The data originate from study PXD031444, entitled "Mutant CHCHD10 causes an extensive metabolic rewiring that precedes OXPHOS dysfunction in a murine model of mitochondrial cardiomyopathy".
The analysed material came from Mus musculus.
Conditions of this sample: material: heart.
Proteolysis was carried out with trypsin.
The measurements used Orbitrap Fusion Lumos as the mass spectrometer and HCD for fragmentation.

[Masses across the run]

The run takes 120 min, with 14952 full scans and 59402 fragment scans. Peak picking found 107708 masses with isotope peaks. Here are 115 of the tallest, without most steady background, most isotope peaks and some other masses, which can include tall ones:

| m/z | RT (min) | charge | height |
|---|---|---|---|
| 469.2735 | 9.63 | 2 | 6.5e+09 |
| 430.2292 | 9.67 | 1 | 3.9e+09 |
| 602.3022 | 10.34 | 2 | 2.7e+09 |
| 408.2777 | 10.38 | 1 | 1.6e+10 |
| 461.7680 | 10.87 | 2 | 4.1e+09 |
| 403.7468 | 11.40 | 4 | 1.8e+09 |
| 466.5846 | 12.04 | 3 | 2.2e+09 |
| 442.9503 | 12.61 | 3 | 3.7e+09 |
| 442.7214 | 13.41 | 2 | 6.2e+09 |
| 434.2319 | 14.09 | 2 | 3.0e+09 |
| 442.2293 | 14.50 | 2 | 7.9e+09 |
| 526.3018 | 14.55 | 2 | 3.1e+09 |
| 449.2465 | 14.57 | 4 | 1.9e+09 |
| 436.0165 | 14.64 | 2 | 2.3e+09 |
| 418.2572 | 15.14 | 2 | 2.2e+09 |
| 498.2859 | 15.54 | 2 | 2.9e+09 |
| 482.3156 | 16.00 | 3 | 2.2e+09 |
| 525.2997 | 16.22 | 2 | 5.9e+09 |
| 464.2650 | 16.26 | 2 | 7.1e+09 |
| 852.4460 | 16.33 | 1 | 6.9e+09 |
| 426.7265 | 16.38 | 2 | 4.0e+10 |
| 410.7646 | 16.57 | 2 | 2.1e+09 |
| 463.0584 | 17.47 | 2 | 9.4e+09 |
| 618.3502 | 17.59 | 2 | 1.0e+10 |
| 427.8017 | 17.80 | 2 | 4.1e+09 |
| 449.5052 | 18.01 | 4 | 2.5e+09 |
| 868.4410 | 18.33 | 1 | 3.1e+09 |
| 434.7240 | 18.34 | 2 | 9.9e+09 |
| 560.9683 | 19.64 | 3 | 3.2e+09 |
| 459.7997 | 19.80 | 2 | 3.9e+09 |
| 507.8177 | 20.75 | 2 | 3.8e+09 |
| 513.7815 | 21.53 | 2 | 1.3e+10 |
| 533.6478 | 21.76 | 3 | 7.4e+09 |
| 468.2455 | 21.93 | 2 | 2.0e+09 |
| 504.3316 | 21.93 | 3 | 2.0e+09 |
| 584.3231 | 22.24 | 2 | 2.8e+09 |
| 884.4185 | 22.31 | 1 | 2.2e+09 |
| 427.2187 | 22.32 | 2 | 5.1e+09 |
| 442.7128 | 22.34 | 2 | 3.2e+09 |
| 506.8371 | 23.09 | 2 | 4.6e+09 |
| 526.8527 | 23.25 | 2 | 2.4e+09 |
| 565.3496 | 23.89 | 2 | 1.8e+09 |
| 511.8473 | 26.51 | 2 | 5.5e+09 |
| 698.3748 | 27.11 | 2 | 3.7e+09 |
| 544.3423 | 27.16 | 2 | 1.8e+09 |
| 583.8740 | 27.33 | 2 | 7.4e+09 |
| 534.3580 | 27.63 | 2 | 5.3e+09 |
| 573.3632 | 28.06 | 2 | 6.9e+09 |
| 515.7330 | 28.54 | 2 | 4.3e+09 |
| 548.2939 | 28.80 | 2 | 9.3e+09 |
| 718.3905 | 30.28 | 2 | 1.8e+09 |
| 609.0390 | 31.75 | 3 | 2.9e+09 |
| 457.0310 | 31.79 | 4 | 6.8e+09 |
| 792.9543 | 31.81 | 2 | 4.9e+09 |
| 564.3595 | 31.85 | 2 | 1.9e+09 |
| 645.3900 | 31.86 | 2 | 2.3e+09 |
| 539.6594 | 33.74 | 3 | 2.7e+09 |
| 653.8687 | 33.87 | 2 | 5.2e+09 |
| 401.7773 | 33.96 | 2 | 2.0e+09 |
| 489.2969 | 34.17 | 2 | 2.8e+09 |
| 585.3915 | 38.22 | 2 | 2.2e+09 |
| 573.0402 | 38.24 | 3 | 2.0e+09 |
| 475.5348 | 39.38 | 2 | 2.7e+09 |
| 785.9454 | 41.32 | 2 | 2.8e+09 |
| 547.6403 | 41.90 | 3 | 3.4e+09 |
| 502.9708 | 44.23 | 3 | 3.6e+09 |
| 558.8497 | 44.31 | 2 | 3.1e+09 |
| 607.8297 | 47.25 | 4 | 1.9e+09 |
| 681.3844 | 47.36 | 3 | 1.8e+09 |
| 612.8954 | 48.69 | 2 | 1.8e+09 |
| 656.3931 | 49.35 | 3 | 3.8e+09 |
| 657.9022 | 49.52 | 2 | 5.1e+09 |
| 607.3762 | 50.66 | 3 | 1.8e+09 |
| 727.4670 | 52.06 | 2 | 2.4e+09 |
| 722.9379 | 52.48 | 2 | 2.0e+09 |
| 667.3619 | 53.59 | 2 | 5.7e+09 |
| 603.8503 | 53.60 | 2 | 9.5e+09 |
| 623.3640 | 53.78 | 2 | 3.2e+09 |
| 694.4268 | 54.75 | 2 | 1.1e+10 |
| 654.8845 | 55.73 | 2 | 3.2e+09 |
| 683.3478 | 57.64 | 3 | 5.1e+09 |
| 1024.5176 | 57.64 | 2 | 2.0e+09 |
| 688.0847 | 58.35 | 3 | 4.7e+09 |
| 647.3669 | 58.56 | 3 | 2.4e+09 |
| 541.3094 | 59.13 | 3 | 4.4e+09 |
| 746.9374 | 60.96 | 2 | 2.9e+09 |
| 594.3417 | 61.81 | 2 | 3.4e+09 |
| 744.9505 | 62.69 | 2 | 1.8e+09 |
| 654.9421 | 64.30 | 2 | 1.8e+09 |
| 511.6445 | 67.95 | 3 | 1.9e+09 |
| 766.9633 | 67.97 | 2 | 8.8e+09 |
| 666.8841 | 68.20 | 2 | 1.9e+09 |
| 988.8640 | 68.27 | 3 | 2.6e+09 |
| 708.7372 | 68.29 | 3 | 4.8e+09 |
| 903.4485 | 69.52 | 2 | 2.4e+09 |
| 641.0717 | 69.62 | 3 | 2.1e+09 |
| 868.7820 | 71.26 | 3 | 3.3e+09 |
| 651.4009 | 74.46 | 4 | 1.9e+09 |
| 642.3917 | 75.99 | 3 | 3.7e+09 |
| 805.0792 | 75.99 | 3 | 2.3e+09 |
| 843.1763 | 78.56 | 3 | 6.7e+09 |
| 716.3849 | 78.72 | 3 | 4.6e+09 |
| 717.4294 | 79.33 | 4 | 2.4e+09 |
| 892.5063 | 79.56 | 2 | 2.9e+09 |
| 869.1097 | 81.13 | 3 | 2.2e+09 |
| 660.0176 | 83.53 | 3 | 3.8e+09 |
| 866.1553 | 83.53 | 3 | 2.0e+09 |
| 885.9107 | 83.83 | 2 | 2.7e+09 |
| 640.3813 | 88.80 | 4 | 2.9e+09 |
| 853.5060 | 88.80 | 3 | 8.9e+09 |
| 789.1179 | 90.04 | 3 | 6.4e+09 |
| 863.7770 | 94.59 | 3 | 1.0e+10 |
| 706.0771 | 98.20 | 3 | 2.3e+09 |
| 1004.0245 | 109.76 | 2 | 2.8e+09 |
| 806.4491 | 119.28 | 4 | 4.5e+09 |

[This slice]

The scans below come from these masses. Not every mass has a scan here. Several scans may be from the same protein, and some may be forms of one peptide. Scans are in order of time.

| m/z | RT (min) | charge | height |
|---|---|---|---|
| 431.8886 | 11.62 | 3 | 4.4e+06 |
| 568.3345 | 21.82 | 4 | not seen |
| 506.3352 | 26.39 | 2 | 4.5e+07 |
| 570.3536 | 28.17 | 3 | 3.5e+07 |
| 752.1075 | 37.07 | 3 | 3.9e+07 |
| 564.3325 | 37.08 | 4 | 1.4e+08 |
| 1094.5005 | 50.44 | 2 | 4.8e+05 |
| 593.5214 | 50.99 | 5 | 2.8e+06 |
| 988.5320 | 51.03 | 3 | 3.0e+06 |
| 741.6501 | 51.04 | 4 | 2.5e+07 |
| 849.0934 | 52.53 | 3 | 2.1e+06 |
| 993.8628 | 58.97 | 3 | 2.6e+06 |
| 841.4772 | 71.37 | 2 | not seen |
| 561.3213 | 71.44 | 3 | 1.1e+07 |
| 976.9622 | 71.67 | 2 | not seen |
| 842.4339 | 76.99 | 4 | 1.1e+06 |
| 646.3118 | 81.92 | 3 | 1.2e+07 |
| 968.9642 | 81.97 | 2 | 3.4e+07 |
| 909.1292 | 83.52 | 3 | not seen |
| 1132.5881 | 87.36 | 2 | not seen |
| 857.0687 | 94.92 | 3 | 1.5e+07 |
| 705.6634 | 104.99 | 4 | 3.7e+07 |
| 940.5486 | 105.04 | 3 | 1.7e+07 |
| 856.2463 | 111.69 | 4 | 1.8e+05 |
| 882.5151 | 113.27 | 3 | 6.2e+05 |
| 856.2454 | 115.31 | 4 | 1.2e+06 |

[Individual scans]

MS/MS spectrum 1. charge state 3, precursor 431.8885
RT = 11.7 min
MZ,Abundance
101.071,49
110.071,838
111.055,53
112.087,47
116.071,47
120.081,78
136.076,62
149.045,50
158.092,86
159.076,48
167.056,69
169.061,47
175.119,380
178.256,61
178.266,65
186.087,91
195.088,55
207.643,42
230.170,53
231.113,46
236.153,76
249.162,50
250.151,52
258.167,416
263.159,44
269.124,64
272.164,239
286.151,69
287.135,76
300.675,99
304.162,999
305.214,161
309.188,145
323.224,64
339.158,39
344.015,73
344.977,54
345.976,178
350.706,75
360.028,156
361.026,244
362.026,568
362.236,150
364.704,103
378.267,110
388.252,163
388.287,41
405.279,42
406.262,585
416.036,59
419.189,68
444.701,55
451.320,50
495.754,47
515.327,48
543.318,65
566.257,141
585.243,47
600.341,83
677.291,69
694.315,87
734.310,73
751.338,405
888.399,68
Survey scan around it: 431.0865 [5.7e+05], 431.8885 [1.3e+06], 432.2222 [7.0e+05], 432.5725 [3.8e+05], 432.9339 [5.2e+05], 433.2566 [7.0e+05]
Ions assigned: 175.119 = y1 | 304.162 = y2 | 419.189 = y3 | 566.257 = y4 | 694.315 = y5 | 751.338 = y6 | 888.399 = y7 | 444.701 = y7^2 | 406.262 = b1 | 543.318 = b2 | 272.164 = b2^2 | 600.341 = b3 | 300.675 = b3^2 | 364.704 = b4^2 | 495.754 = b6^2 | 158.092 = y1-NH3 | 286.151 = y2-H2O | 287.135 = y2-NH3 | 677.291 = y5-NH3 | 734.310 = y6-NH3 | 263.159 = b2-H2O^2 | 378.267 = a1 | 515.327 = a2 | 186.087 = internal GQ | 195.088 = internal HG | 101.071 = Imm-Q | 110.071 = Imm-H | 112.087 = Imm-R-NH3 | 120.081 = Imm-F | 305.214 = tag ion
Top hit: (tmtpro)-THGQFDER [secure]

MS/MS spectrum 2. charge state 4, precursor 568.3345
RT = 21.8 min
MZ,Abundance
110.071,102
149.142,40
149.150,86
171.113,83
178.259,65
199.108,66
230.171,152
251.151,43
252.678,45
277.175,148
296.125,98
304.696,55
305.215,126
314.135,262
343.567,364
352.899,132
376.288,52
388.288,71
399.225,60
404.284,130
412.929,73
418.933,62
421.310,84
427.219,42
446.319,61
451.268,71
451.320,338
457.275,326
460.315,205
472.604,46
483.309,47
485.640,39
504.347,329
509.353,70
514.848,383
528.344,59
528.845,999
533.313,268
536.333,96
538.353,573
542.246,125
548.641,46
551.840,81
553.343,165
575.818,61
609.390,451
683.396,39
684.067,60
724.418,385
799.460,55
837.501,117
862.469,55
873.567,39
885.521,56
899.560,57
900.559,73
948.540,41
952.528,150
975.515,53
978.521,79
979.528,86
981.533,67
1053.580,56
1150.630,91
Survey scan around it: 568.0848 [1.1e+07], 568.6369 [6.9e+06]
Ions assigned: 451.320 = y1 | 538.353 = y2 | 609.390 = y3 | 724.418 = y4 | 837.501 = y5 | 952.528 = y6 | 1053.580 = y7 | 1150.630 = y8 | 575.818 = y8^2 | 404.284 = b1 | 533.313 = b2-H2O | 483.309 = b3-H2O^2 | 551.840 = b4-H2O^2 | 376.288 = a1 | 296.125 = internal PTD-H2O | 314.135 = internal PTD | 427.219 = internal PTDL | 542.246 = internal PTDLD | 110.071 = Imm-H | 305.215 = tag ion
Top hit: (tmtpro)-VM(ox)K(tmtpro)HPTDLDASK(tmtpro) [probable]

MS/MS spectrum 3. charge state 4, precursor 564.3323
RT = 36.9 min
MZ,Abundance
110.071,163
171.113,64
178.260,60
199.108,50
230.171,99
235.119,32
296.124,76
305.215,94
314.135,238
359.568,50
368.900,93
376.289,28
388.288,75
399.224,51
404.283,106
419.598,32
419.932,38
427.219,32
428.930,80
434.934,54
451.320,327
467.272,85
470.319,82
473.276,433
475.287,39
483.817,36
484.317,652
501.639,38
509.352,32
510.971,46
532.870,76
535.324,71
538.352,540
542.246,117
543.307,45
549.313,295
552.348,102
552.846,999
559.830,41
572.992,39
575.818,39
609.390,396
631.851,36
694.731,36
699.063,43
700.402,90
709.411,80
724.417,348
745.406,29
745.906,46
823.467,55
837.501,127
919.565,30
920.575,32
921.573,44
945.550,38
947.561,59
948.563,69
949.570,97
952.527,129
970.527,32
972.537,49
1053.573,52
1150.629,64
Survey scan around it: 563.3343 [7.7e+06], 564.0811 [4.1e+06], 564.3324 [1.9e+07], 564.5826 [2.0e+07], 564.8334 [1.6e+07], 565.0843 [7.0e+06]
Against scan 2, this peptide measures about 16.01 Da lighter. Shared peaks include that scan's y2, y3, y4, y5, y6, y7, y8 and y8^2.
Ions assigned: 451.320 = y1 | 538.352 = y2 | 609.390 = y3 | 724.417 = y4 | 837.501 = y5 | 952.527 = y6 | 1053.573 = y7 | 1150.629 = y8 | 575.818 = y8^2 | 404.283 = b1 | 535.324 = b2 | 484.317 = b3^2 | 552.846 = b4^2 | 368.900 = b4^3 | 434.934 = b6^3 | 709.411 = b7^2 | 473.276 = b7^3 | 510.971 = b8^3 | 823.467 = b9^2 | 549.313 = b9^3 | 572.992 = b10^3 | 700.402 = b7-H2O^2 | 376.289 = a1 | 559.830 = p-H2O^4 | 171.113 = internal PT-CO | 199.108 = internal PT | 235.119 = internal HP | 296.124 = internal PTD-H2O | 314.135 = internal PTD | 427.219 = internal PTDL | 542.246 = internal PTDLD | 110.071 = Imm-H | 305.215 = tag ion
Top hit: (tmtpro)-VMK(tmtpro)HPTDLDASK(tmtpro) [secure]

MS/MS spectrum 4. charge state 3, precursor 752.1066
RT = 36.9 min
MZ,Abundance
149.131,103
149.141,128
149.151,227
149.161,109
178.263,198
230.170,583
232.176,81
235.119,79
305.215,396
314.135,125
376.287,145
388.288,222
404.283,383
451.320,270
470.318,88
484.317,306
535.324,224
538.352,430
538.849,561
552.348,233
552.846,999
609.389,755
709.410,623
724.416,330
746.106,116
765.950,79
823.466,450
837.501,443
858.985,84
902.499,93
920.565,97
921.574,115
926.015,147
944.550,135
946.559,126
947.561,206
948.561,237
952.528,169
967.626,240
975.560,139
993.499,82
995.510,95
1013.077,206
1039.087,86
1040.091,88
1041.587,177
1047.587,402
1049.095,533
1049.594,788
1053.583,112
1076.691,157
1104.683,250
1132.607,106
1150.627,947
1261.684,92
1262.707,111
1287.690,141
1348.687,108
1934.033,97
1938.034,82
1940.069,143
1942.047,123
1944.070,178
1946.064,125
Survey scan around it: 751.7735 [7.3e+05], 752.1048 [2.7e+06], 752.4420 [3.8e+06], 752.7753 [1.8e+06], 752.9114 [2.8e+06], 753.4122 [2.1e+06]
Same neutral mass as scan 3, in a different charge state and at about the same time. Shared peaks include that scan's y1, y2, y3, y4, y5, y6, y7 and y8.
Ions assigned: 451.320 = y1 | 538.352 = y2 | 609.389 = y3 | 724.416 = y4 | 837.501 = y5 | 952.528 = y6 | 1053.583 = y7 | 1150.627 = y8 | 1287.690 = y9 | 926.015 = y11^2 | 404.283 = b1 | 535.324 = b2 | 967.626 = b3 | 484.317 = b3^2 | 1104.683 = b4 | 552.846 = b4^2 | 709.410 = b7^2 | 765.950 = b8^2 | 823.466 = b9^2 | 858.985 = b10^2 | 902.499 = b11^2 | 1132.607 = y8-H2O | 376.287 = a1 | 1076.691 = a4 | 746.106 = p-H2O^3 | 235.119 = internal HP | 314.135 = internal PTD | 305.215 = tag ion
Top hit: (tmtpro)-VMK(tmtpro)HPTDLDASK(tmtpro) [secure]

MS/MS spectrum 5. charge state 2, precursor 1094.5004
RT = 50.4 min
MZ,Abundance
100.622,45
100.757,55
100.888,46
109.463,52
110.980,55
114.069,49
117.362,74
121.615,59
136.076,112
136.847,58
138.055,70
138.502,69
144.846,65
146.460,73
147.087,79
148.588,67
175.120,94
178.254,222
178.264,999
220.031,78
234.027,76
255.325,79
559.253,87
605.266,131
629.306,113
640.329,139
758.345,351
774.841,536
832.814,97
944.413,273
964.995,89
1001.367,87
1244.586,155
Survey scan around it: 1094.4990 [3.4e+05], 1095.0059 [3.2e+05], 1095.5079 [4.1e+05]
Ions assigned: 175.120 = y1 | 629.306 = y5 | 758.345 = y6 | 944.413 = y8 | 774.841 = y13^2 | 640.329 = b3 | 1244.586 = b8 | 136.076 = Imm-Y
Top hit: (tmtpro)-YGDFRADDADEFGYSR [probable]

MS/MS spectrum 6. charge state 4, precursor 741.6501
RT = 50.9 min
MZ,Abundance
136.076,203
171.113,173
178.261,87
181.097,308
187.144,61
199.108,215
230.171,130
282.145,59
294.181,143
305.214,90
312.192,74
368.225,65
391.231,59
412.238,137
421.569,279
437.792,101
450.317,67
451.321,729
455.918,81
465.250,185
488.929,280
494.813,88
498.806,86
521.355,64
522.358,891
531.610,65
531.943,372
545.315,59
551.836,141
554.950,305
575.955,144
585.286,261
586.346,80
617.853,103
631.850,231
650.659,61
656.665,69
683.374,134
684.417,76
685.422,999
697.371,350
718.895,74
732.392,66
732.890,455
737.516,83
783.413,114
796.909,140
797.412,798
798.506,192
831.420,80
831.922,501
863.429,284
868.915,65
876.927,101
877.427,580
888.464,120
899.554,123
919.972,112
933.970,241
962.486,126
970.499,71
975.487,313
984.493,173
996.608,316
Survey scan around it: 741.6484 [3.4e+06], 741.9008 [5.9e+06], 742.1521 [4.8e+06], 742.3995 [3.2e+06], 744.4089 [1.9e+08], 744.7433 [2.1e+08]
Ions assigned: 451.321 = y1 | 522.358 = y2 | 685.422 = y3 | 798.506 = y4 | 899.554 = y5 | 996.608 = y6 | 498.806 = y6^2 | 737.516 = b1 | 437.792 = b2^2 | 494.813 = b3^2 | 551.836 = b4^2 | 368.225 = b4^3 | 631.850 = b5^2 | 421.569 = b5^3 | 697.371 = b6^2 | 465.250 = b6^3 | 732.890 = b7^2 | 488.929 = b7^3 | 797.412 = b8^2 | 531.943 = b8^3 | 877.427 = b9^2 | 585.286 = b9^3 | 933.970 = b10^2 | 984.493 = b11^2 | 656.665 = b11^3 | 868.915 = b9-NH3^2 | 975.487 = b11-H2O^2 | 171.113 = internal TP-CO | 181.097 = internal TP-H2O | 199.108 = internal TP | 294.181 = internal LTP-H2O | 312.192 = internal LTP | 136.076 = Imm-Y | 305.214 = tag ion
Top hit: (tmtpro)-K(tmtpro)HNNC(cam)MAEC(cam)LTPTIYAK(tmtpro) [secure]

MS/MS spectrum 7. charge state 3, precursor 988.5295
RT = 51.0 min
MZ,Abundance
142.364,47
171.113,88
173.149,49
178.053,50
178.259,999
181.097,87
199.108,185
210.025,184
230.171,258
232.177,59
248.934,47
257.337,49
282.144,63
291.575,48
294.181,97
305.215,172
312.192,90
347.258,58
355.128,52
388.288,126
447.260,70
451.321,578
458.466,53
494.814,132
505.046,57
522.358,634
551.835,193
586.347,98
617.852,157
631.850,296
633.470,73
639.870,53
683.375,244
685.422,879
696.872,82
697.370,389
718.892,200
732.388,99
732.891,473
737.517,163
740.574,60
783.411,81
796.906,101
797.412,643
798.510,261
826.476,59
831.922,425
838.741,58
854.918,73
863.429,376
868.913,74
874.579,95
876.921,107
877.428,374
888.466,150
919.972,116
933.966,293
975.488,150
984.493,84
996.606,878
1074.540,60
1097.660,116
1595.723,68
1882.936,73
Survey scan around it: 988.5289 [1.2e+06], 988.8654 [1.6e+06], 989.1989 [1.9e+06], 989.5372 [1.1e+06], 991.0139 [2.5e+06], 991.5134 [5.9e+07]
Same neutral mass as scan 6, in a different charge state and at about the same time. Recurring here: that scan's b9^2, b10^2, b11^2, y1, y2, y3, y4 and y6.
Ions assigned: 451.321 = y1 | 522.358 = y2 | 685.422 = y3 | 798.510 = y4 | 996.606 = y6 | 1097.660 = y7 | 737.517 = b1 | 874.579 = b2 | 494.814 = b3^2 | 551.835 = b4^2 | 631.850 = b5^2 | 697.370 = b6^2 | 732.891 = b7^2 | 797.412 = b8^2 | 877.428 = b9^2 | 933.966 = b10^2 | 984.493 = b11^2 | 868.913 = b9-NH3^2 | 975.488 = b11-H2O^2 | 1074.540 = b13-H2O^2 | 171.113 = internal TP-CO | 181.097 = internal TP-H2O | 199.108 = internal TP | 294.181 = internal LTP-H2O | 312.192 = internal LTP | 305.215 = tag ion
Top hit: (tmtpro)-K(tmtpro)HNNC(cam)MAEC(cam)LTPTIYAK(tmtpro) [secure]

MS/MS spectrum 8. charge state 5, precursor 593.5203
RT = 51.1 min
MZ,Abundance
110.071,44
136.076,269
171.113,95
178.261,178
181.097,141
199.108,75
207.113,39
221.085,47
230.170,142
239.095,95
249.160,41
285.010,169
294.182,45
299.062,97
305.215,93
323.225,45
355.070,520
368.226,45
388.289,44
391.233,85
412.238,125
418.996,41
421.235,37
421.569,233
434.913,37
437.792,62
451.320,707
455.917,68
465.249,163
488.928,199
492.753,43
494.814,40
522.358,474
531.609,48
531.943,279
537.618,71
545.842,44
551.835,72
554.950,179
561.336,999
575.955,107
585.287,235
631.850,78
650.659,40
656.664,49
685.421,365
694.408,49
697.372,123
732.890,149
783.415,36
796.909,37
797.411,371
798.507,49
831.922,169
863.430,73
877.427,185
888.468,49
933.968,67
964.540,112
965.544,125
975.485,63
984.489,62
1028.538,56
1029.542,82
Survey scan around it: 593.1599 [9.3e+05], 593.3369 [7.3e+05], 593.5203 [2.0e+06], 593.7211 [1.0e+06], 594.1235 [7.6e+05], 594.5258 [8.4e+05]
The same neutral mass as scan 7, in a different charge state and at about the same time. The peaks in common include that scan's b8^2, b9^2, b10^2, b11^2, y1, y2, y3 and y4.
Ions assigned: 451.320 = y1 | 522.358 = y2 | 685.421 = y3 | 798.507 = y4 | 437.792 = b2^2 | 494.814 = b3^2 | 551.835 = b4^2 | 368.226 = b4^3 | 631.850 = b5^2 | 421.569 = b5^3 | 697.372 = b6^2 | 465.249 = b6^3 | 732.890 = b7^2 | 488.928 = b7^3 | 797.411 = b8^2 | 531.943 = b8^3 | 877.427 = b9^2 | 585.287 = b9^3 | 933.968 = b10^2 | 984.489 = b11^2 | 656.664 = b11^3 | 975.485 = b11-H2O^2 | 171.113 = internal TP-CO | 181.097 = internal TP-H2O | 199.108 = internal TP | 110.071 = Imm-H | 136.076 = Imm-Y | 305.215 = tag ion
Top hit: (tmtpro)-K(tmtpro)HNNC(cam)MAEC(cam)LTPTIYAK(tmtpro) [secure]

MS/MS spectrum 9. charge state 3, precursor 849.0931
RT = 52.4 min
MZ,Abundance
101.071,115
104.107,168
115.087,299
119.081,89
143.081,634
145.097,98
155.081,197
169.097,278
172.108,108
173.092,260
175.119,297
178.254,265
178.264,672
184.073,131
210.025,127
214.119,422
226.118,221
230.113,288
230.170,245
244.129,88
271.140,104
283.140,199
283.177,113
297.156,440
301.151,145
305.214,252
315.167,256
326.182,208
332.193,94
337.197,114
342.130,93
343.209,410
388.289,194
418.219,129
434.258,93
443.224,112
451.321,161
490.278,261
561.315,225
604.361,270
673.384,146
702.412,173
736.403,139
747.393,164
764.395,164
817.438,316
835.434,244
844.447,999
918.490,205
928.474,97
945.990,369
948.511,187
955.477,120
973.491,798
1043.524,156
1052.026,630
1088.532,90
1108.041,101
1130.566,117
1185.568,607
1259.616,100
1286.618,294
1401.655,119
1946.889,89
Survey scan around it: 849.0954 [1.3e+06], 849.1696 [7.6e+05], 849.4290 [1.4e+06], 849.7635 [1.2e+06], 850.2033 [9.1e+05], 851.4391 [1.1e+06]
Ions assigned: 175.119 = y1 | 343.209 = y3 | 172.108 = y3^2 | 490.278 = y4 | 561.315 = y5 | 747.393 = y6 | 844.447 = y7 | 973.491 = y8 | 1185.568 = y10 | 1286.618 = y11 | 1401.655 = y12 | 945.990 = y14^2 | 1052.026 = y16^2 | 143.081 = b2 | 214.119 = b3 | 315.167 = b4 | 443.224 = b5 | 326.182 = y3-NH3 | 955.477 = y8-H2O | 1043.524 = y16-NH3^2 | 297.156 = b4-H2O | 115.087 = a2 | 145.097 = internal AT-CO | 155.081 = internal AT-H2O | 169.097 = internal PA | 173.092 = internal AT | 226.118 = internal QP | 230.113 = internal TQ | 244.129 = internal AAT | 283.140 = internal ATQ-H2O | 301.151 = internal ATQ | 342.130 = internal PDE | 702.412 = internal PDGK(tmtpro) | 817.438 = internal PDGK(tmtpro)D | 918.490 = internal PDGK(tmtpro)DT | 101.071 = Imm-Q | 305.214 = tag ion
Top hit: AAATQPDGK(tmtpro)DTPDEPWAFPAR [secure]

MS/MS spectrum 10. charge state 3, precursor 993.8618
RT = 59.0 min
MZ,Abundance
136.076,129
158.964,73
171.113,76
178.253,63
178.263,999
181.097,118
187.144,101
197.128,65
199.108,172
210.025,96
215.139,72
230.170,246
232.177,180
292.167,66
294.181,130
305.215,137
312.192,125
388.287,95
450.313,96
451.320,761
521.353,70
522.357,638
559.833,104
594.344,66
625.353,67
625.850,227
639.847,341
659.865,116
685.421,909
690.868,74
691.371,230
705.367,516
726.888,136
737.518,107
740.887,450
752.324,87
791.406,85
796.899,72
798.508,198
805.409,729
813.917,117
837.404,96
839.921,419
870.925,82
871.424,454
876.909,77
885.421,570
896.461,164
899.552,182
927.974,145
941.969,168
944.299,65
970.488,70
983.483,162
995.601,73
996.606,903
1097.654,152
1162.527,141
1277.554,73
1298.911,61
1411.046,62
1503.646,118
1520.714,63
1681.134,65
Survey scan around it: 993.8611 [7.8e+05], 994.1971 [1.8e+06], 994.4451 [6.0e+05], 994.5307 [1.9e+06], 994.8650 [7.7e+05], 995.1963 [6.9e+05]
Relative to scan 6, the neutral mass is about 15.99 Da heavier. The peaks in common include that scan's b1, y1, y2, y3, y4, y5 and y6. Moved by the same mass, divided by the ion's charge: that scan's b6^2 to 705.367, b7^2 to 740.887, b8^2 to 805.409, b9^2 to 885.421, b10^2 to 941.969.
Ions assigned: 451.320 = y1 | 522.357 = y2 | 685.421 = y3 | 798.508 = y4 | 899.552 = y5 | 996.606 = y6 | 1097.654 = y7 | 737.518 = b1 | 705.367 = b6^2 | 740.887 = b7^2 | 805.409 = b8^2 | 885.421 = b9^2 | 941.969 = b10^2 | 796.899 = b8-NH3^2 | 876.909 = b9-NH3^2 | 983.483 = b11-H2O^2 | 171.113 = internal TP-CO | 181.097 = internal TP-H2O | 187.144 = internal LT-CO | 197.128 = internal LT-H2O | 199.108 = internal TP | 215.139 = internal LT | 294.181 = internal LTP-H2O | 312.192 = internal LTP | 136.076 = Imm-Y | 305.215 = tag ion
Top hit: (tmtpro)-K(tmtpro)HNNC(cam)M(ox)AEC(cam)LTPTIYAK(tmtpro) [uncertain] / (tmtpro)-K(tmtpro)H(ox)NNC(cam)MAEC(cam)LTPTIYAK(tmtpro) [uncertain]
The site of the modification is ambiguous.

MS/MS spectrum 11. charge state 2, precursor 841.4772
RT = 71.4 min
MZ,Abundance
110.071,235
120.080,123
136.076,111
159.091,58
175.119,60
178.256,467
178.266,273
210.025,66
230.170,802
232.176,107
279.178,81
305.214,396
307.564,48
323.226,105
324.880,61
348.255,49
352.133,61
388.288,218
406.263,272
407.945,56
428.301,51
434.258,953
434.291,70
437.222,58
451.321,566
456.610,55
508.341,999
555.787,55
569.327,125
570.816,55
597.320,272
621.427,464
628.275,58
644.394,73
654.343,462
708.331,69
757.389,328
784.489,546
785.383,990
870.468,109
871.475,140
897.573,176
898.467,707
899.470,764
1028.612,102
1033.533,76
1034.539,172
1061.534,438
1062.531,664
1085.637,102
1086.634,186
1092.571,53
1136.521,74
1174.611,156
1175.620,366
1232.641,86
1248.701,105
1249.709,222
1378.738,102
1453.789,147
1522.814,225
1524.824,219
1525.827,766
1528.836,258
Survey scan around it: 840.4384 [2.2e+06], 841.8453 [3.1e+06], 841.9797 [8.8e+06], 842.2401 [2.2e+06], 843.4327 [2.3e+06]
Ions assigned: 451.321 = y1 | 508.341 = y2 | 621.427 = y3 | 784.489 = y4 | 897.573 = y5 | 1028.612 = y6 | 1085.637 = y7 | 1248.701 = y8 | 434.258 = b1 | 597.320 = b2 | 654.343 = b3 | 785.383 = b4 | 898.467 = b5 | 1061.534 = b6 | 1174.611 = b7 | 434.291 = y1-NH3 | 406.263 = a1 | 569.327 = a2 | 757.389 = a4 | 870.468 = a5 | 1033.533 = a6 | 352.133 = internal YGM | 136.076 = Imm-Y | 305.214 = tag ion | 899.470 = b5 isotope
Top hit: (tmtpro)-EYGMIYLGK(tmtpro) [secure]

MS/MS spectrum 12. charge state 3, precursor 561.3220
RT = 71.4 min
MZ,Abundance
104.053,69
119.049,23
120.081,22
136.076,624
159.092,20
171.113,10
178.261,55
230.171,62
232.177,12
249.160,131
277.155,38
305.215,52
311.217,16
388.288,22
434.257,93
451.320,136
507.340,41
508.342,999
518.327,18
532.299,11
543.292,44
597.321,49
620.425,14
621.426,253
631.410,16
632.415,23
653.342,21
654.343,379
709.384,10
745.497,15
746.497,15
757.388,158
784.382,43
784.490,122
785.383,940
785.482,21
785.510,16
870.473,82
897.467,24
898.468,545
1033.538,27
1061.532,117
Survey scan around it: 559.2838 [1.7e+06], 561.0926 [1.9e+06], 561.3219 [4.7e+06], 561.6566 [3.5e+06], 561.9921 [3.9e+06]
Same neutral mass as scan 11, in a different charge state and at about the same time. The peaks in common include that scan's b3, b4, b5, b6, y1, y2, y3 and y4.
Ions assigned: 451.320 = y1 | 508.342 = y2 | 621.426 = y3 | 311.217 = y3^2 | 784.490 = y4 | 434.257 = b1 | 597.321 = b2 | 654.343 = b3 | 785.383 = b4 | 898.468 = b5 | 1061.532 = b6 | 757.388 = a4 | 870.473 = a5 | 1033.538 = a6 | 171.113 = internal LG | 249.160 = internal IY-CO | 277.155 = internal IY | 104.053 = Imm-M | 136.076 = Imm-Y | 305.215 = tag ion
Top hit: (tmtpro)-EYGMIYLGK(tmtpro) [secure]

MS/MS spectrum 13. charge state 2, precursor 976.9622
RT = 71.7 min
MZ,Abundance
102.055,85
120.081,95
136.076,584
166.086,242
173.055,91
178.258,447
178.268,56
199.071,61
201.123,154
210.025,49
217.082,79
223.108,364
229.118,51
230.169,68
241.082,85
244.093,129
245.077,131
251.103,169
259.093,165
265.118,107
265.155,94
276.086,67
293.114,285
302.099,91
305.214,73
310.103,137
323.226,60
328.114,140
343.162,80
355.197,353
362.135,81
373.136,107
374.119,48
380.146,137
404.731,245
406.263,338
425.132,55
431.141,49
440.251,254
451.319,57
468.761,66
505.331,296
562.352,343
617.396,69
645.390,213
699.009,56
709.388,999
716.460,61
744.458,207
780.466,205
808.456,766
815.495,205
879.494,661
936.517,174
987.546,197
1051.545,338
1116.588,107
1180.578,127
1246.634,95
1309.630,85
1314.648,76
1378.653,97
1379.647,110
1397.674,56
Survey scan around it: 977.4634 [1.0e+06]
Ions assigned: 166.086 = y1 | 265.155 = y2 | 406.263 = b1 | 505.331 = b2 | 562.352 = b3 | 709.388 = b4 | 808.456 = b5 | 879.494 = b6 | 936.517 = b7 | 1051.545 = b8 | 1180.578 = b9 | 1309.630 = b10 | 645.390 = b4-CH4SO | 744.458 = b5-CH4SO | 815.495 = b6-CH4SO | 987.546 = b8-CH4SO | 1116.588 = b9-CH4SO | 1378.653 = b11-H2O | 780.466 = a5 | 173.055 = internal GD | 199.071 = internal ES-H2O | 201.123 = internal EV-CO | 217.082 = internal ES | 223.108 = internal SY-CO | 229.118 = internal EV | 241.082 = internal EE-H2O | 244.093 = internal AGD | 245.077 = internal DE | 251.103 = internal SY | 259.093 = internal EE | 265.118 = internal YE-CO | 293.114 = internal YE | 302.099 = internal GDE | 343.162 = internal VAGD | 362.135 = internal ESY-H2O | 373.136 = internal AGDE | 374.119 = internal DEE | 380.146 = internal ESY | 431.141 = internal GDEE | 102.055 = Imm-E | 120.081 = Imm-F | 136.076 = Imm-Y | 305.214 = tag ion | 1379.647 = b11-H2O isotope
Top hit: (tmtpro)-TVGM(ox)VAGDEESYEVF [secure]

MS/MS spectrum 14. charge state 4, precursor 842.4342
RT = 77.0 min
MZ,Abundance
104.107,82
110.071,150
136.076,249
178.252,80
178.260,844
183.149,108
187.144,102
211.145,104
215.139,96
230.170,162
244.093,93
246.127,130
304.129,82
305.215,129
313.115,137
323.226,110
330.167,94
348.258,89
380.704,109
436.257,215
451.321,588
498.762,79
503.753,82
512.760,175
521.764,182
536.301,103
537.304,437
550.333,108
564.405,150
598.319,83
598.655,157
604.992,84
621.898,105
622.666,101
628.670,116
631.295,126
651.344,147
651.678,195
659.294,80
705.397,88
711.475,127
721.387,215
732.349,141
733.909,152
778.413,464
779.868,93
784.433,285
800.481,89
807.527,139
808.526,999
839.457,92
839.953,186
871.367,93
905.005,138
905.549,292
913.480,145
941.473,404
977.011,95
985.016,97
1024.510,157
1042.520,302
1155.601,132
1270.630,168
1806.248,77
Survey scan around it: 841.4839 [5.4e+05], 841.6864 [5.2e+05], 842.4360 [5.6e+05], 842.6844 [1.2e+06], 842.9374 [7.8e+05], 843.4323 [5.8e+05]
Ions assigned: 451.321 = y1 | 564.405 = y2 | 711.475 = y3 | 808.526 = y4 | 550.333 = y7^2 | 705.397 = y10^2 | 733.909 = y11^2 | 784.433 = y12^2 | 905.005 = y14^2 | 985.016 = y15^2 | 436.257 = b1 | 537.304 = b2 | 721.387 = b4 | 778.413 = b5 | 941.473 = b6 | 1042.520 = b7 | 1155.601 = b8 | 1270.630 = b9 | 839.457 = y13-H2O^2 | 839.953 = y13-NH3^2 | 1024.510 = b7-H2O | 913.480 = a6 | 187.144 = internal TL-CO | 215.139 = internal TL | 244.093 = internal DQ | 330.167 = internal TLD | 110.071 = Imm-H | 136.076 = Imm-Y | 305.215 = tag ion
Top hit: (tmtpro)-MTPSGYTLDQC(cam)IQTGVD(-h2o)NPGHPFIK(tmtpro) [probable]

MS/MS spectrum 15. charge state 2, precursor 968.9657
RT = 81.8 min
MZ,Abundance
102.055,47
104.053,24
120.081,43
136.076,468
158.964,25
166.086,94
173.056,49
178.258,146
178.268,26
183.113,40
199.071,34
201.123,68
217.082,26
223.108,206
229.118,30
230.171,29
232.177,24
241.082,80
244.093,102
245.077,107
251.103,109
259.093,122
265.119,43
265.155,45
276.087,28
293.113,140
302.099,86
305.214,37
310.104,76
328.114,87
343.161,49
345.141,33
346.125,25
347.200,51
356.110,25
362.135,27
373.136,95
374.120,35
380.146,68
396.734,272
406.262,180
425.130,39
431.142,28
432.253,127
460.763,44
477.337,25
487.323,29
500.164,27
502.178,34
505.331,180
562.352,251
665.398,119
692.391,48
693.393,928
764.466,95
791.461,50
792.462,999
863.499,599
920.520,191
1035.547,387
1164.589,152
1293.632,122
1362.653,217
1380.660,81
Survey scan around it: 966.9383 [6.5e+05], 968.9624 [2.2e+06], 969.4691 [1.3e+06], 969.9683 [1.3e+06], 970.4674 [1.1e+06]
Relative to scan 13, the neutral mass is about 15.99 Da lighter. Shared peaks include scan 13's b1, b2, b3, y1 and y2. Shifted by that mass: scan 13's b4 to 693.393, b5 to 792.462, b6 to 863.499, b7 to 920.520, b8 to 1035.547.
Ions assigned: 166.086 = y1 | 265.155 = y2 | 406.262 = b1 | 505.331 = b2 | 562.352 = b3 | 693.393 = b4 | 792.462 = b5 | 863.499 = b6 | 920.520 = b7 | 1035.547 = b8 | 1164.589 = b9 | 1293.632 = b10 | 1380.660 = b11 | 487.323 = b2-H2O | 1362.653 = b11-H2O | 477.337 = a2 | 665.398 = a4 | 764.466 = a5 | 173.056 = internal GD | 199.071 = internal ES-H2O | 201.123 = internal EV-CO | 217.082 = internal ES | 223.108 = internal SY-CO | 229.118 = internal EV | 241.082 = internal EE-H2O | 244.093 = internal AGD | 245.077 = internal DE | 251.103 = internal SY | 259.093 = internal EE | 265.119 = internal YE-CO | 293.113 = internal YE | 302.099 = internal GDE | 328.114 = internal EES-H2O | 343.161 = internal VAGD | 346.125 = internal EES | 356.110 = internal DEE-H2O | 362.135 = internal ESY-H2O | 373.136 = internal AGDE | 374.120 = internal DEE | 380.146 = internal ESY | 431.142 = internal GDEE | 102.055 = Imm-E | 104.053 = Imm-M | 120.081 = Imm-F | 136.076 = Imm-Y | 305.214 = tag ion
Top hit: (tmtpro)-TVGMVAGDEESYEVF [secure]

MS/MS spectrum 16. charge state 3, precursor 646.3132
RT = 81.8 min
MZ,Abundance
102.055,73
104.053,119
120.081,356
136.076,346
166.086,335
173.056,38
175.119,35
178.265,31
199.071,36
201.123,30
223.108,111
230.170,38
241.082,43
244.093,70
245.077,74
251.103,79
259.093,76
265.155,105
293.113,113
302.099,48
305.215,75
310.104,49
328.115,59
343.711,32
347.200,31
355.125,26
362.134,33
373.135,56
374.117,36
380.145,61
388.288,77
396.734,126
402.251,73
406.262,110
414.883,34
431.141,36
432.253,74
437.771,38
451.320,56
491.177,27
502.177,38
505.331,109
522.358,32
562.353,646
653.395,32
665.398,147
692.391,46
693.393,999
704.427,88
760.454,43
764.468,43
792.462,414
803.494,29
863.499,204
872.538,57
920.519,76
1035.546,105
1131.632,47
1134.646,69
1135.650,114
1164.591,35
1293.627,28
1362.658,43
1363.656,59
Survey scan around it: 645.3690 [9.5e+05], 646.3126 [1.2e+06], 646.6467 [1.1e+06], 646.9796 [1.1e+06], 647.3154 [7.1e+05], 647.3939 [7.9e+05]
Same neutral mass as scan 15, at another charge and at about the same time. The peaks in common include that scan's b5, b6, b7, b8, b9, b10, y1 and y2.
Ions assigned: 166.086 = y1 | 265.155 = y2 | 406.262 = b1 | 505.331 = b2 | 562.353 = b3 | 693.393 = b4 | 792.462 = b5 | 863.499 = b6 | 920.519 = b7 | 1035.546 = b8 | 1164.591 = b9 | 1293.627 = b10 | 1362.658 = b11-H2O | 665.398 = a4 | 764.468 = a5 | 173.056 = internal GD | 223.108 = internal SY-CO | 241.082 = internal EE-H2O | 244.093 = internal AGD | 245.077 = internal DE | 251.103 = internal SY | 259.093 = internal EE | 293.113 = internal YE | 302.099 = internal GDE | 362.134 = internal ESY-H2O | 373.135 = internal AGDE | 374.117 = internal DEE | 380.145 = internal ESY | 431.141 = internal GDEE | 102.055 = Imm-E | 104.053 = Imm-M | 120.081 = Imm-F | 136.076 = Imm-Y | 305.215 = tag ion | 1363.656 = b11-H2O isotope
Top hit: (tmtpro)-TVGMVAGDEESYEVF [secure]

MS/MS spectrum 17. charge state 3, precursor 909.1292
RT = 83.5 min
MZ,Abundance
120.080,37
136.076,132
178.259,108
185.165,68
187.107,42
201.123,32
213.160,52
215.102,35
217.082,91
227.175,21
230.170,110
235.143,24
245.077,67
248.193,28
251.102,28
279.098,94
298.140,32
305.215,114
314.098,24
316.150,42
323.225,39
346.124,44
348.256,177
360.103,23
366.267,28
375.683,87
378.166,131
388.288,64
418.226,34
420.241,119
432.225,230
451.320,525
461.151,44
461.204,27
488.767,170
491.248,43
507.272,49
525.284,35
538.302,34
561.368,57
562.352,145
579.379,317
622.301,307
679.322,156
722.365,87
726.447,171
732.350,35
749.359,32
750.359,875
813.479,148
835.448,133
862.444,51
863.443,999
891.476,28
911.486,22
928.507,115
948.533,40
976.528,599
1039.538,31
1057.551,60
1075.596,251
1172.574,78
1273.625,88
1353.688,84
Ions assigned: 451.320 = y1 | 579.379 = y2 | 726.447 = y3 | 813.479 = y4 | 928.507 = y5 | 1057.551 = y6 | 1172.574 = y7 | 1273.625 = y8 | 420.241 = b1 | 507.272 = b2 | 622.301 = b3 | 679.322 = b4 | 750.359 = b5 | 863.443 = b6 | 976.528 = b7 | 1075.596 = b8 | 1353.688 = b10 | 561.368 = y2-H2O | 562.352 = y2-NH3 | 911.486 = y5-NH3 | 1039.538 = y6-H2O | 732.350 = b5-H2O | 722.365 = a5 | 835.448 = a6 | 948.533 = a7 | 185.165 = internal LV-CO | 187.107 = internal DV-CO | 201.123 = internal VT | 213.160 = internal LV | 215.102 = internal DV | 217.082 = internal TD | 227.175 = internal IL | 245.077 = internal DE | 251.102 = internal YD-CO | 279.098 = internal YD | 298.140 = internal DVT-H2O | 316.150 = internal DVT | 346.124 = internal TDE | 360.103 = internal DED | 378.166 = internal VYD | 461.151 = internal TDED | 491.248 = internal LVYD | 120.080 = Imm-F | 136.076 = Imm-Y | 305.215 = tag ion
Top hit: (tmtpro)-DSN(deam)GAILVYDVTDEDSFQK(tmtpro) [secure]

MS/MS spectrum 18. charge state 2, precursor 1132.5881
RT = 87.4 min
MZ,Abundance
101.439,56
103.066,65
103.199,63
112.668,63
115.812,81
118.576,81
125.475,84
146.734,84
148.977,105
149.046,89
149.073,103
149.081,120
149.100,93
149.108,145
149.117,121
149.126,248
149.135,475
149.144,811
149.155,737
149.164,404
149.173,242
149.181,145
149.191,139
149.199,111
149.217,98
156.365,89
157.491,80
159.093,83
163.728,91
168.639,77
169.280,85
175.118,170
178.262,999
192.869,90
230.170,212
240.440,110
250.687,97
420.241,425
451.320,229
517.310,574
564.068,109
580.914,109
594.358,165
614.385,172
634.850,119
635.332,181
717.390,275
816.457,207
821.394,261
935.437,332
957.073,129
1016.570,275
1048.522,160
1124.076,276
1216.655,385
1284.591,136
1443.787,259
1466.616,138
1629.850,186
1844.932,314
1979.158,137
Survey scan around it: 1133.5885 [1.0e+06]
Ions assigned: 175.118 = y1 | 517.310 = y5 | 717.390 = y7 | 816.457 = y8 | 1016.570 = y10 | 1216.655 = y12 | 1443.787 = y14 | 1629.850 = y16 | 1844.932 = y18 | 420.241 = b1 | 635.332 = b3 | 821.394 = b5 | 935.437 = b6 | 1048.522 = b7 | 1124.076 = p-NH3^2
Top hit: (tmtpro)-DTNGENIAESLVAEGLATR [secure]

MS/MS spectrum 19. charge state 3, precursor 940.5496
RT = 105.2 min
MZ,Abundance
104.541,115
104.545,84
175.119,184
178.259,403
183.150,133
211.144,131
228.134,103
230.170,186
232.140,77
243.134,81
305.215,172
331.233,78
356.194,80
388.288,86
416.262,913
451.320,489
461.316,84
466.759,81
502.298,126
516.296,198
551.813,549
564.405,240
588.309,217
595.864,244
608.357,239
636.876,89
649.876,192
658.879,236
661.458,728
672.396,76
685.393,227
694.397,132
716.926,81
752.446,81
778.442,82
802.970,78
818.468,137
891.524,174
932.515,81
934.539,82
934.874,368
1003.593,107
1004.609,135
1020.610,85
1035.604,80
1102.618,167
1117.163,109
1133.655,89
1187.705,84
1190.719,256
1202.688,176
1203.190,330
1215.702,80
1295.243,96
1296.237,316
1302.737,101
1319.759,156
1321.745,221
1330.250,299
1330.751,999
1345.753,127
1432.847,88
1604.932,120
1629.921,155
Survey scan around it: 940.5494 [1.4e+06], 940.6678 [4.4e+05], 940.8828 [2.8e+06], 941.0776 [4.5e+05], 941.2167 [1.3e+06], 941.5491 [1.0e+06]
Ions assigned: 175.119 = y1 | 232.140 = y2 | 416.262 = y4 | 588.309 = y6 | 1020.610 = y7 | 1190.719 = y9 | 595.864 = y9^2 | 1319.759 = y10 | 1432.847 = y11 | 716.926 = y11^2 | 752.446 = y12^2 | 1604.932 = y13 | 802.970 = y13^2 | 461.316 = b1 | 818.468 = b4 | 932.515 = b5 | 466.759 = b5^2 | 516.296 = b6^2 | 1102.618 = b7 | 551.813 = b7^2 | 1215.702 = b8 | 608.357 = b8^2 | 658.879 = b9^2 | 694.397 = b10^2 | 1629.921 = b12 | 1202.688 = b17^2 | 1003.593 = y7-NH3 | 502.298 = y7-NH3^2 | 1302.737 = y10-NH3 | 672.396 = b3-NH3 | 649.876 = b9-H2O^2 | 685.393 = b10-H2O^2 | 1187.705 = a8 | 934.539 = p-H2O^3 | 934.874 = p-NH3^3 | 243.134 = internal LE | 305.215 = tag ion | 1203.190 = b17^2 isotope
Top hit: (tmtpro)-REVENVAITALEGLK(tmtpro)GDLAGR [secure]

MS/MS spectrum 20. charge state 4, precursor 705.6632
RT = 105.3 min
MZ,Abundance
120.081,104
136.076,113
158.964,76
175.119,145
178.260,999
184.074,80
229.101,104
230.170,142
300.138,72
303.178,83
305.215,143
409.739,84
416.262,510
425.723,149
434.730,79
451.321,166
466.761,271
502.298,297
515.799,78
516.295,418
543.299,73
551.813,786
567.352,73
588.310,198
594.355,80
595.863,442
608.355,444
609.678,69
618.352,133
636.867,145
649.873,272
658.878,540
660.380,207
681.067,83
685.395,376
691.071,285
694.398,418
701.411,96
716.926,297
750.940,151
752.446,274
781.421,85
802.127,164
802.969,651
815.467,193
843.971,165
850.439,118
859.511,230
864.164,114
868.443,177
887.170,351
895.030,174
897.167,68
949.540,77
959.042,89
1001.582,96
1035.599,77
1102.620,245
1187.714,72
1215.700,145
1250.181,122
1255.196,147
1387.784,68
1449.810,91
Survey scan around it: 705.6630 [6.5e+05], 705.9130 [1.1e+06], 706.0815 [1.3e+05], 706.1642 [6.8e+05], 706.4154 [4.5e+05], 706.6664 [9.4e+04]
The same neutral mass as scan 19, at another charge and at about the same time. Shared peaks include scan 19's b10^2, y1, y4, y6, y9^2, y11^2, y12^2 and y13^2.
Ions assigned: 175.119 = y1 | 303.178 = y3 | 416.262 = y4 | 588.310 = y6 | 567.352 = y8^2 | 595.863 = y9^2 | 660.380 = y10^2 | 716.926 = y11^2 | 752.446 = y12^2 | 802.969 = y13^2 | 859.511 = y14^2 | 895.030 = y15^2 | 1001.582 = y17^2 | 409.739 = b4^2 | 466.761 = b5^2 | 516.295 = b6^2 | 1102.620 = b7 | 551.813 = b7^2 | 1215.700 = b8 | 608.355 = b8^2 | 658.878 = b9^2 | 1387.784 = b10 | 694.398 = b10^2 | 750.940 = b11^2 | 815.467 = b12^2 | 843.971 = b13^2 | 802.127 = b17^3 | 502.298 = y7-NH3^2 | 543.299 = b7-NH3^2 | 649.873 = b9-H2O^2 | 685.395 = b10-H2O^2 | 1187.714 = a8 | 701.411 = p-NH3^4 | 305.215 = tag ion
Top hit: (tmtpro)-REVENVAITALEGLK(tmtpro)GDLAGR [secure]

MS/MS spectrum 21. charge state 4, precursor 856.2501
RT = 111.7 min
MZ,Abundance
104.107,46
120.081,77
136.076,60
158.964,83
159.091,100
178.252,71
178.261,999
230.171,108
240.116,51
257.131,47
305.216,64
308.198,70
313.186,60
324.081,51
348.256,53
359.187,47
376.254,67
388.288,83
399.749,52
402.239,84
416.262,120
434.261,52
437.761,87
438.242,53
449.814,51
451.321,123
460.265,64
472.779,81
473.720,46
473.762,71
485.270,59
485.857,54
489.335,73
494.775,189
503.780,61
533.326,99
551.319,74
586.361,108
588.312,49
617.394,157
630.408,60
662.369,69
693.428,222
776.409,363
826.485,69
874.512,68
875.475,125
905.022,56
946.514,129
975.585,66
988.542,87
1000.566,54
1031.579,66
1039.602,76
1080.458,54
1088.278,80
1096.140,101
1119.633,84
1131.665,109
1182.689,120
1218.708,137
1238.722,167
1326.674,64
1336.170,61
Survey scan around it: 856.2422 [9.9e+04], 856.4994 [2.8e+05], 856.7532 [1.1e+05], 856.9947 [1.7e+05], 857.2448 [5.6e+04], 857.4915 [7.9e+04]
Ions assigned: 451.321 = y1 | 1039.602 = y13^2 | 1096.140 = y14^2 | 1131.665 = y15^2 | 1238.722 = y17^2 | 434.261 = b1 | 533.326 = b2 | 662.369 = b3 | 776.409 = b4 | 875.475 = b5 | 946.514 = b6 | 136.076 = Imm-Y | 305.216 = tag ion
Top hit: (tmtpro)-EVENVAITALEGLK(tmtpro)GDLAGRYYK(tmtpro) [probable]

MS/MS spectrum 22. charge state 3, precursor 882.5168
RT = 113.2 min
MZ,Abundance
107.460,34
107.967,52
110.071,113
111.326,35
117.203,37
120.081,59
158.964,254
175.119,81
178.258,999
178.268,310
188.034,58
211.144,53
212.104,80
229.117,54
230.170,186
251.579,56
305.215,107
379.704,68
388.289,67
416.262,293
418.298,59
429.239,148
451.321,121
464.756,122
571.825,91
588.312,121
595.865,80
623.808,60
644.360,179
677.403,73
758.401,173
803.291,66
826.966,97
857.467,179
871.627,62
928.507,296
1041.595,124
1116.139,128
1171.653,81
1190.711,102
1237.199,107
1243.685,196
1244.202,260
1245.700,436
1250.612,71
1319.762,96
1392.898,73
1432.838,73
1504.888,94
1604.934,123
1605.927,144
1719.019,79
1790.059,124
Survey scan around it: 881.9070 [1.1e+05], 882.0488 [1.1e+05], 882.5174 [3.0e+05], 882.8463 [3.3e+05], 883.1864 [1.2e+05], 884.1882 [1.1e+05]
Ions assigned: 175.119 = y1 | 416.262 = y4 | 588.312 = y6 | 1190.711 = y9 | 595.865 = y9^2 | 1319.762 = y10 | 1432.838 = y11 | 1604.934 = y13 | 644.360 = b3 | 758.401 = b4 | 857.467 = b5 | 928.507 = b6 | 1041.595 = b7 | 305.215 = tag ion | 1605.927 = y13 isotope
Top hit: (tmtpro)-E(-h2o)VENVAITALEGLK(tmtpro)GDLAGR [uncertain] / (tmtpro)-EVE(-h2o)NVAITALEGLK(tmtpro)GDLAGR [uncertain]
The site of the modification is ambiguous.

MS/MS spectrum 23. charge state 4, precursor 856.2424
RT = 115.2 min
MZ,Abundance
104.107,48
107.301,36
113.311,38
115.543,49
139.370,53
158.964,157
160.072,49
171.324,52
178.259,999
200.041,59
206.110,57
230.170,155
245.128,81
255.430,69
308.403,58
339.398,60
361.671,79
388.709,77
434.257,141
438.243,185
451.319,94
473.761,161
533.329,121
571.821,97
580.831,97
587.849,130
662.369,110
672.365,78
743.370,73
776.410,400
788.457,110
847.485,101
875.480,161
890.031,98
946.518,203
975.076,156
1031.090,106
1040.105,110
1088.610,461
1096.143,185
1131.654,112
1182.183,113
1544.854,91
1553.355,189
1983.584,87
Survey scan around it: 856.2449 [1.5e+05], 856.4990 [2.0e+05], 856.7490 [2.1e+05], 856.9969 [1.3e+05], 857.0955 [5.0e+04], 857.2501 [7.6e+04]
The same precursor as scan 21, but 3 min later. Shared peaks include scan 21's b2, b3, b4, b5, b6, y1, y14^2 and y15^2.
Ions assigned: 451.319 = y1 | 587.849 = y7^2 | 890.031 = y10^2 | 975.076 = y12^2 | 1096.143 = y14^2 | 1131.654 = y15^2 | 1182.183 = y16^2 | 788.457 = y16^3 | 434.257 = b1 | 533.329 = b2 | 662.369 = b3 | 776.410 = b4 | 875.480 = b5 | 946.518 = b6 | 1031.090 = y13-NH3^2 | 847.485 = a5
Top hit: (tmtpro)-EVENVAITALEGLK(tmtpro)GDLAGRYYK(tmtpro) [secure]

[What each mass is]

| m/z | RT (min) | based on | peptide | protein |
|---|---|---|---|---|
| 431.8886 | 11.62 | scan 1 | (tmtpro)-THGQFDER | Ckmt2 |
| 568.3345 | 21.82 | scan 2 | (tmtpro)-VM(ox)K(tmtpro)HPTDLDASK(tmtpro) | Ckmt2 |
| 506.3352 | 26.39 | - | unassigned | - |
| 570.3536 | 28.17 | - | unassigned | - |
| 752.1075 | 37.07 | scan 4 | (tmtpro)-VMK(tmtpro)HPTDLDASK(tmtpro) | Ckmt2 |
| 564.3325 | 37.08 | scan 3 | (tmtpro)-VMK(tmtpro)HPTDLDASK(tmtpro) | Ckmt2 |
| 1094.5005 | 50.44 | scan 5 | (tmtpro)-YGDFRADDADEFGYSR | Snd1 |
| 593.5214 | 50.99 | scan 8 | (tmtpro)-K(tmtpro)HNNC(cam)MAEC(cam)LTPTIYAK(tmtpro) | Ckmt2 |
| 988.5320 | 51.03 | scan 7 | (tmtpro)-K(tmtpro)HNNC(cam)MAEC(cam)LTPTIYAK(tmtpro) | Ckmt2 |
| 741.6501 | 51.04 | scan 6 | (tmtpro)-K(tmtpro)HNNC(cam)MAEC(cam)LTPTIYAK(tmtpro) | Ckmt2 |
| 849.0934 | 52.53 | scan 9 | AAATQPDGK(tmtpro)DTPDEPWAFPAR | Snd1 |
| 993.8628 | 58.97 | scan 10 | (tmtpro)-K(tmtpro)HNNC(cam)M(ox)AEC(cam)LTPTIYAK(tmtpro) (site uncertain) | Ckmt2 |
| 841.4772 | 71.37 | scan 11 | (tmtpro)-EYGMIYLGK(tmtpro) | Snd1 |
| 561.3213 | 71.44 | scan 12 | (tmtpro)-EYGMIYLGK(tmtpro) | Snd1 |
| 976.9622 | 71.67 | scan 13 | (tmtpro)-TVGM(ox)VAGDEESYEVF | Ckmt2 |
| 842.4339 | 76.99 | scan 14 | (tmtpro)-MTPSGYTLDQC(cam)IQTGVD(-h2o)NPGHPFIK(tmtpro) | Ckmt2 |
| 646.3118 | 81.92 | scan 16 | (tmtpro)-TVGMVAGDEESYEVF | Ckmt2 |
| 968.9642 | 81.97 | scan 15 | (tmtpro)-TVGMVAGDEESYEVF | Ckmt2 |
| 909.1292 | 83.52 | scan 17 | (tmtpro)-DSN(deam)GAILVYDVTDEDSFQK(tmtpro) | Rab21 |
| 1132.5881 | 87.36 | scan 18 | (tmtpro)-DTNGENIAESLVAEGLATR | Snd1 |
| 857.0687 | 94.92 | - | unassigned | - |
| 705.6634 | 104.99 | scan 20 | (tmtpro)-REVENVAITALEGLK(tmtpro)GDLAGR | Ckmt2 |
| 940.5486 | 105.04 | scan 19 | (tmtpro)-REVENVAITALEGLK(tmtpro)GDLAGR | Ckmt2 |
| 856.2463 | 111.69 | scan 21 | (tmtpro)-EVENVAITALEGLK(tmtpro)GDLAGRYYK(tmtpro) | Ckmt2 |
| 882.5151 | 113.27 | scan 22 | (tmtpro)-E(-h2o)VENVAITALEGLK(tmtpro)GDLAGR (site uncertain) | Ckmt2 |
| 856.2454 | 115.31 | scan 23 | (tmtpro)-EVENVAITALEGLK(tmtpro)GDLAGRYYK(tmtpro) | Ckmt2 |

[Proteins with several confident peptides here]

- Scans 1, 2, 3, 4, 6, 7, 8, 10, 13, 14, 15, 16, 19, 20, 21, 22 and 23: 8 peptides of Creatine kinase S-type, mitochondrial (Ckmt2, Q6P8J7). These scans cover residues 59-75, 80-119, 138-149, 151-158 and 186-209 of its 419 residues.
- Scans 5, 9, 11, 12 and 18: 4 peptides of Staphylococcal nuclease domain-containing protein 1 (Snd1, Q78PY7). These scans cover residues 63-83, 108-135 and 895-910 of its 910 residues.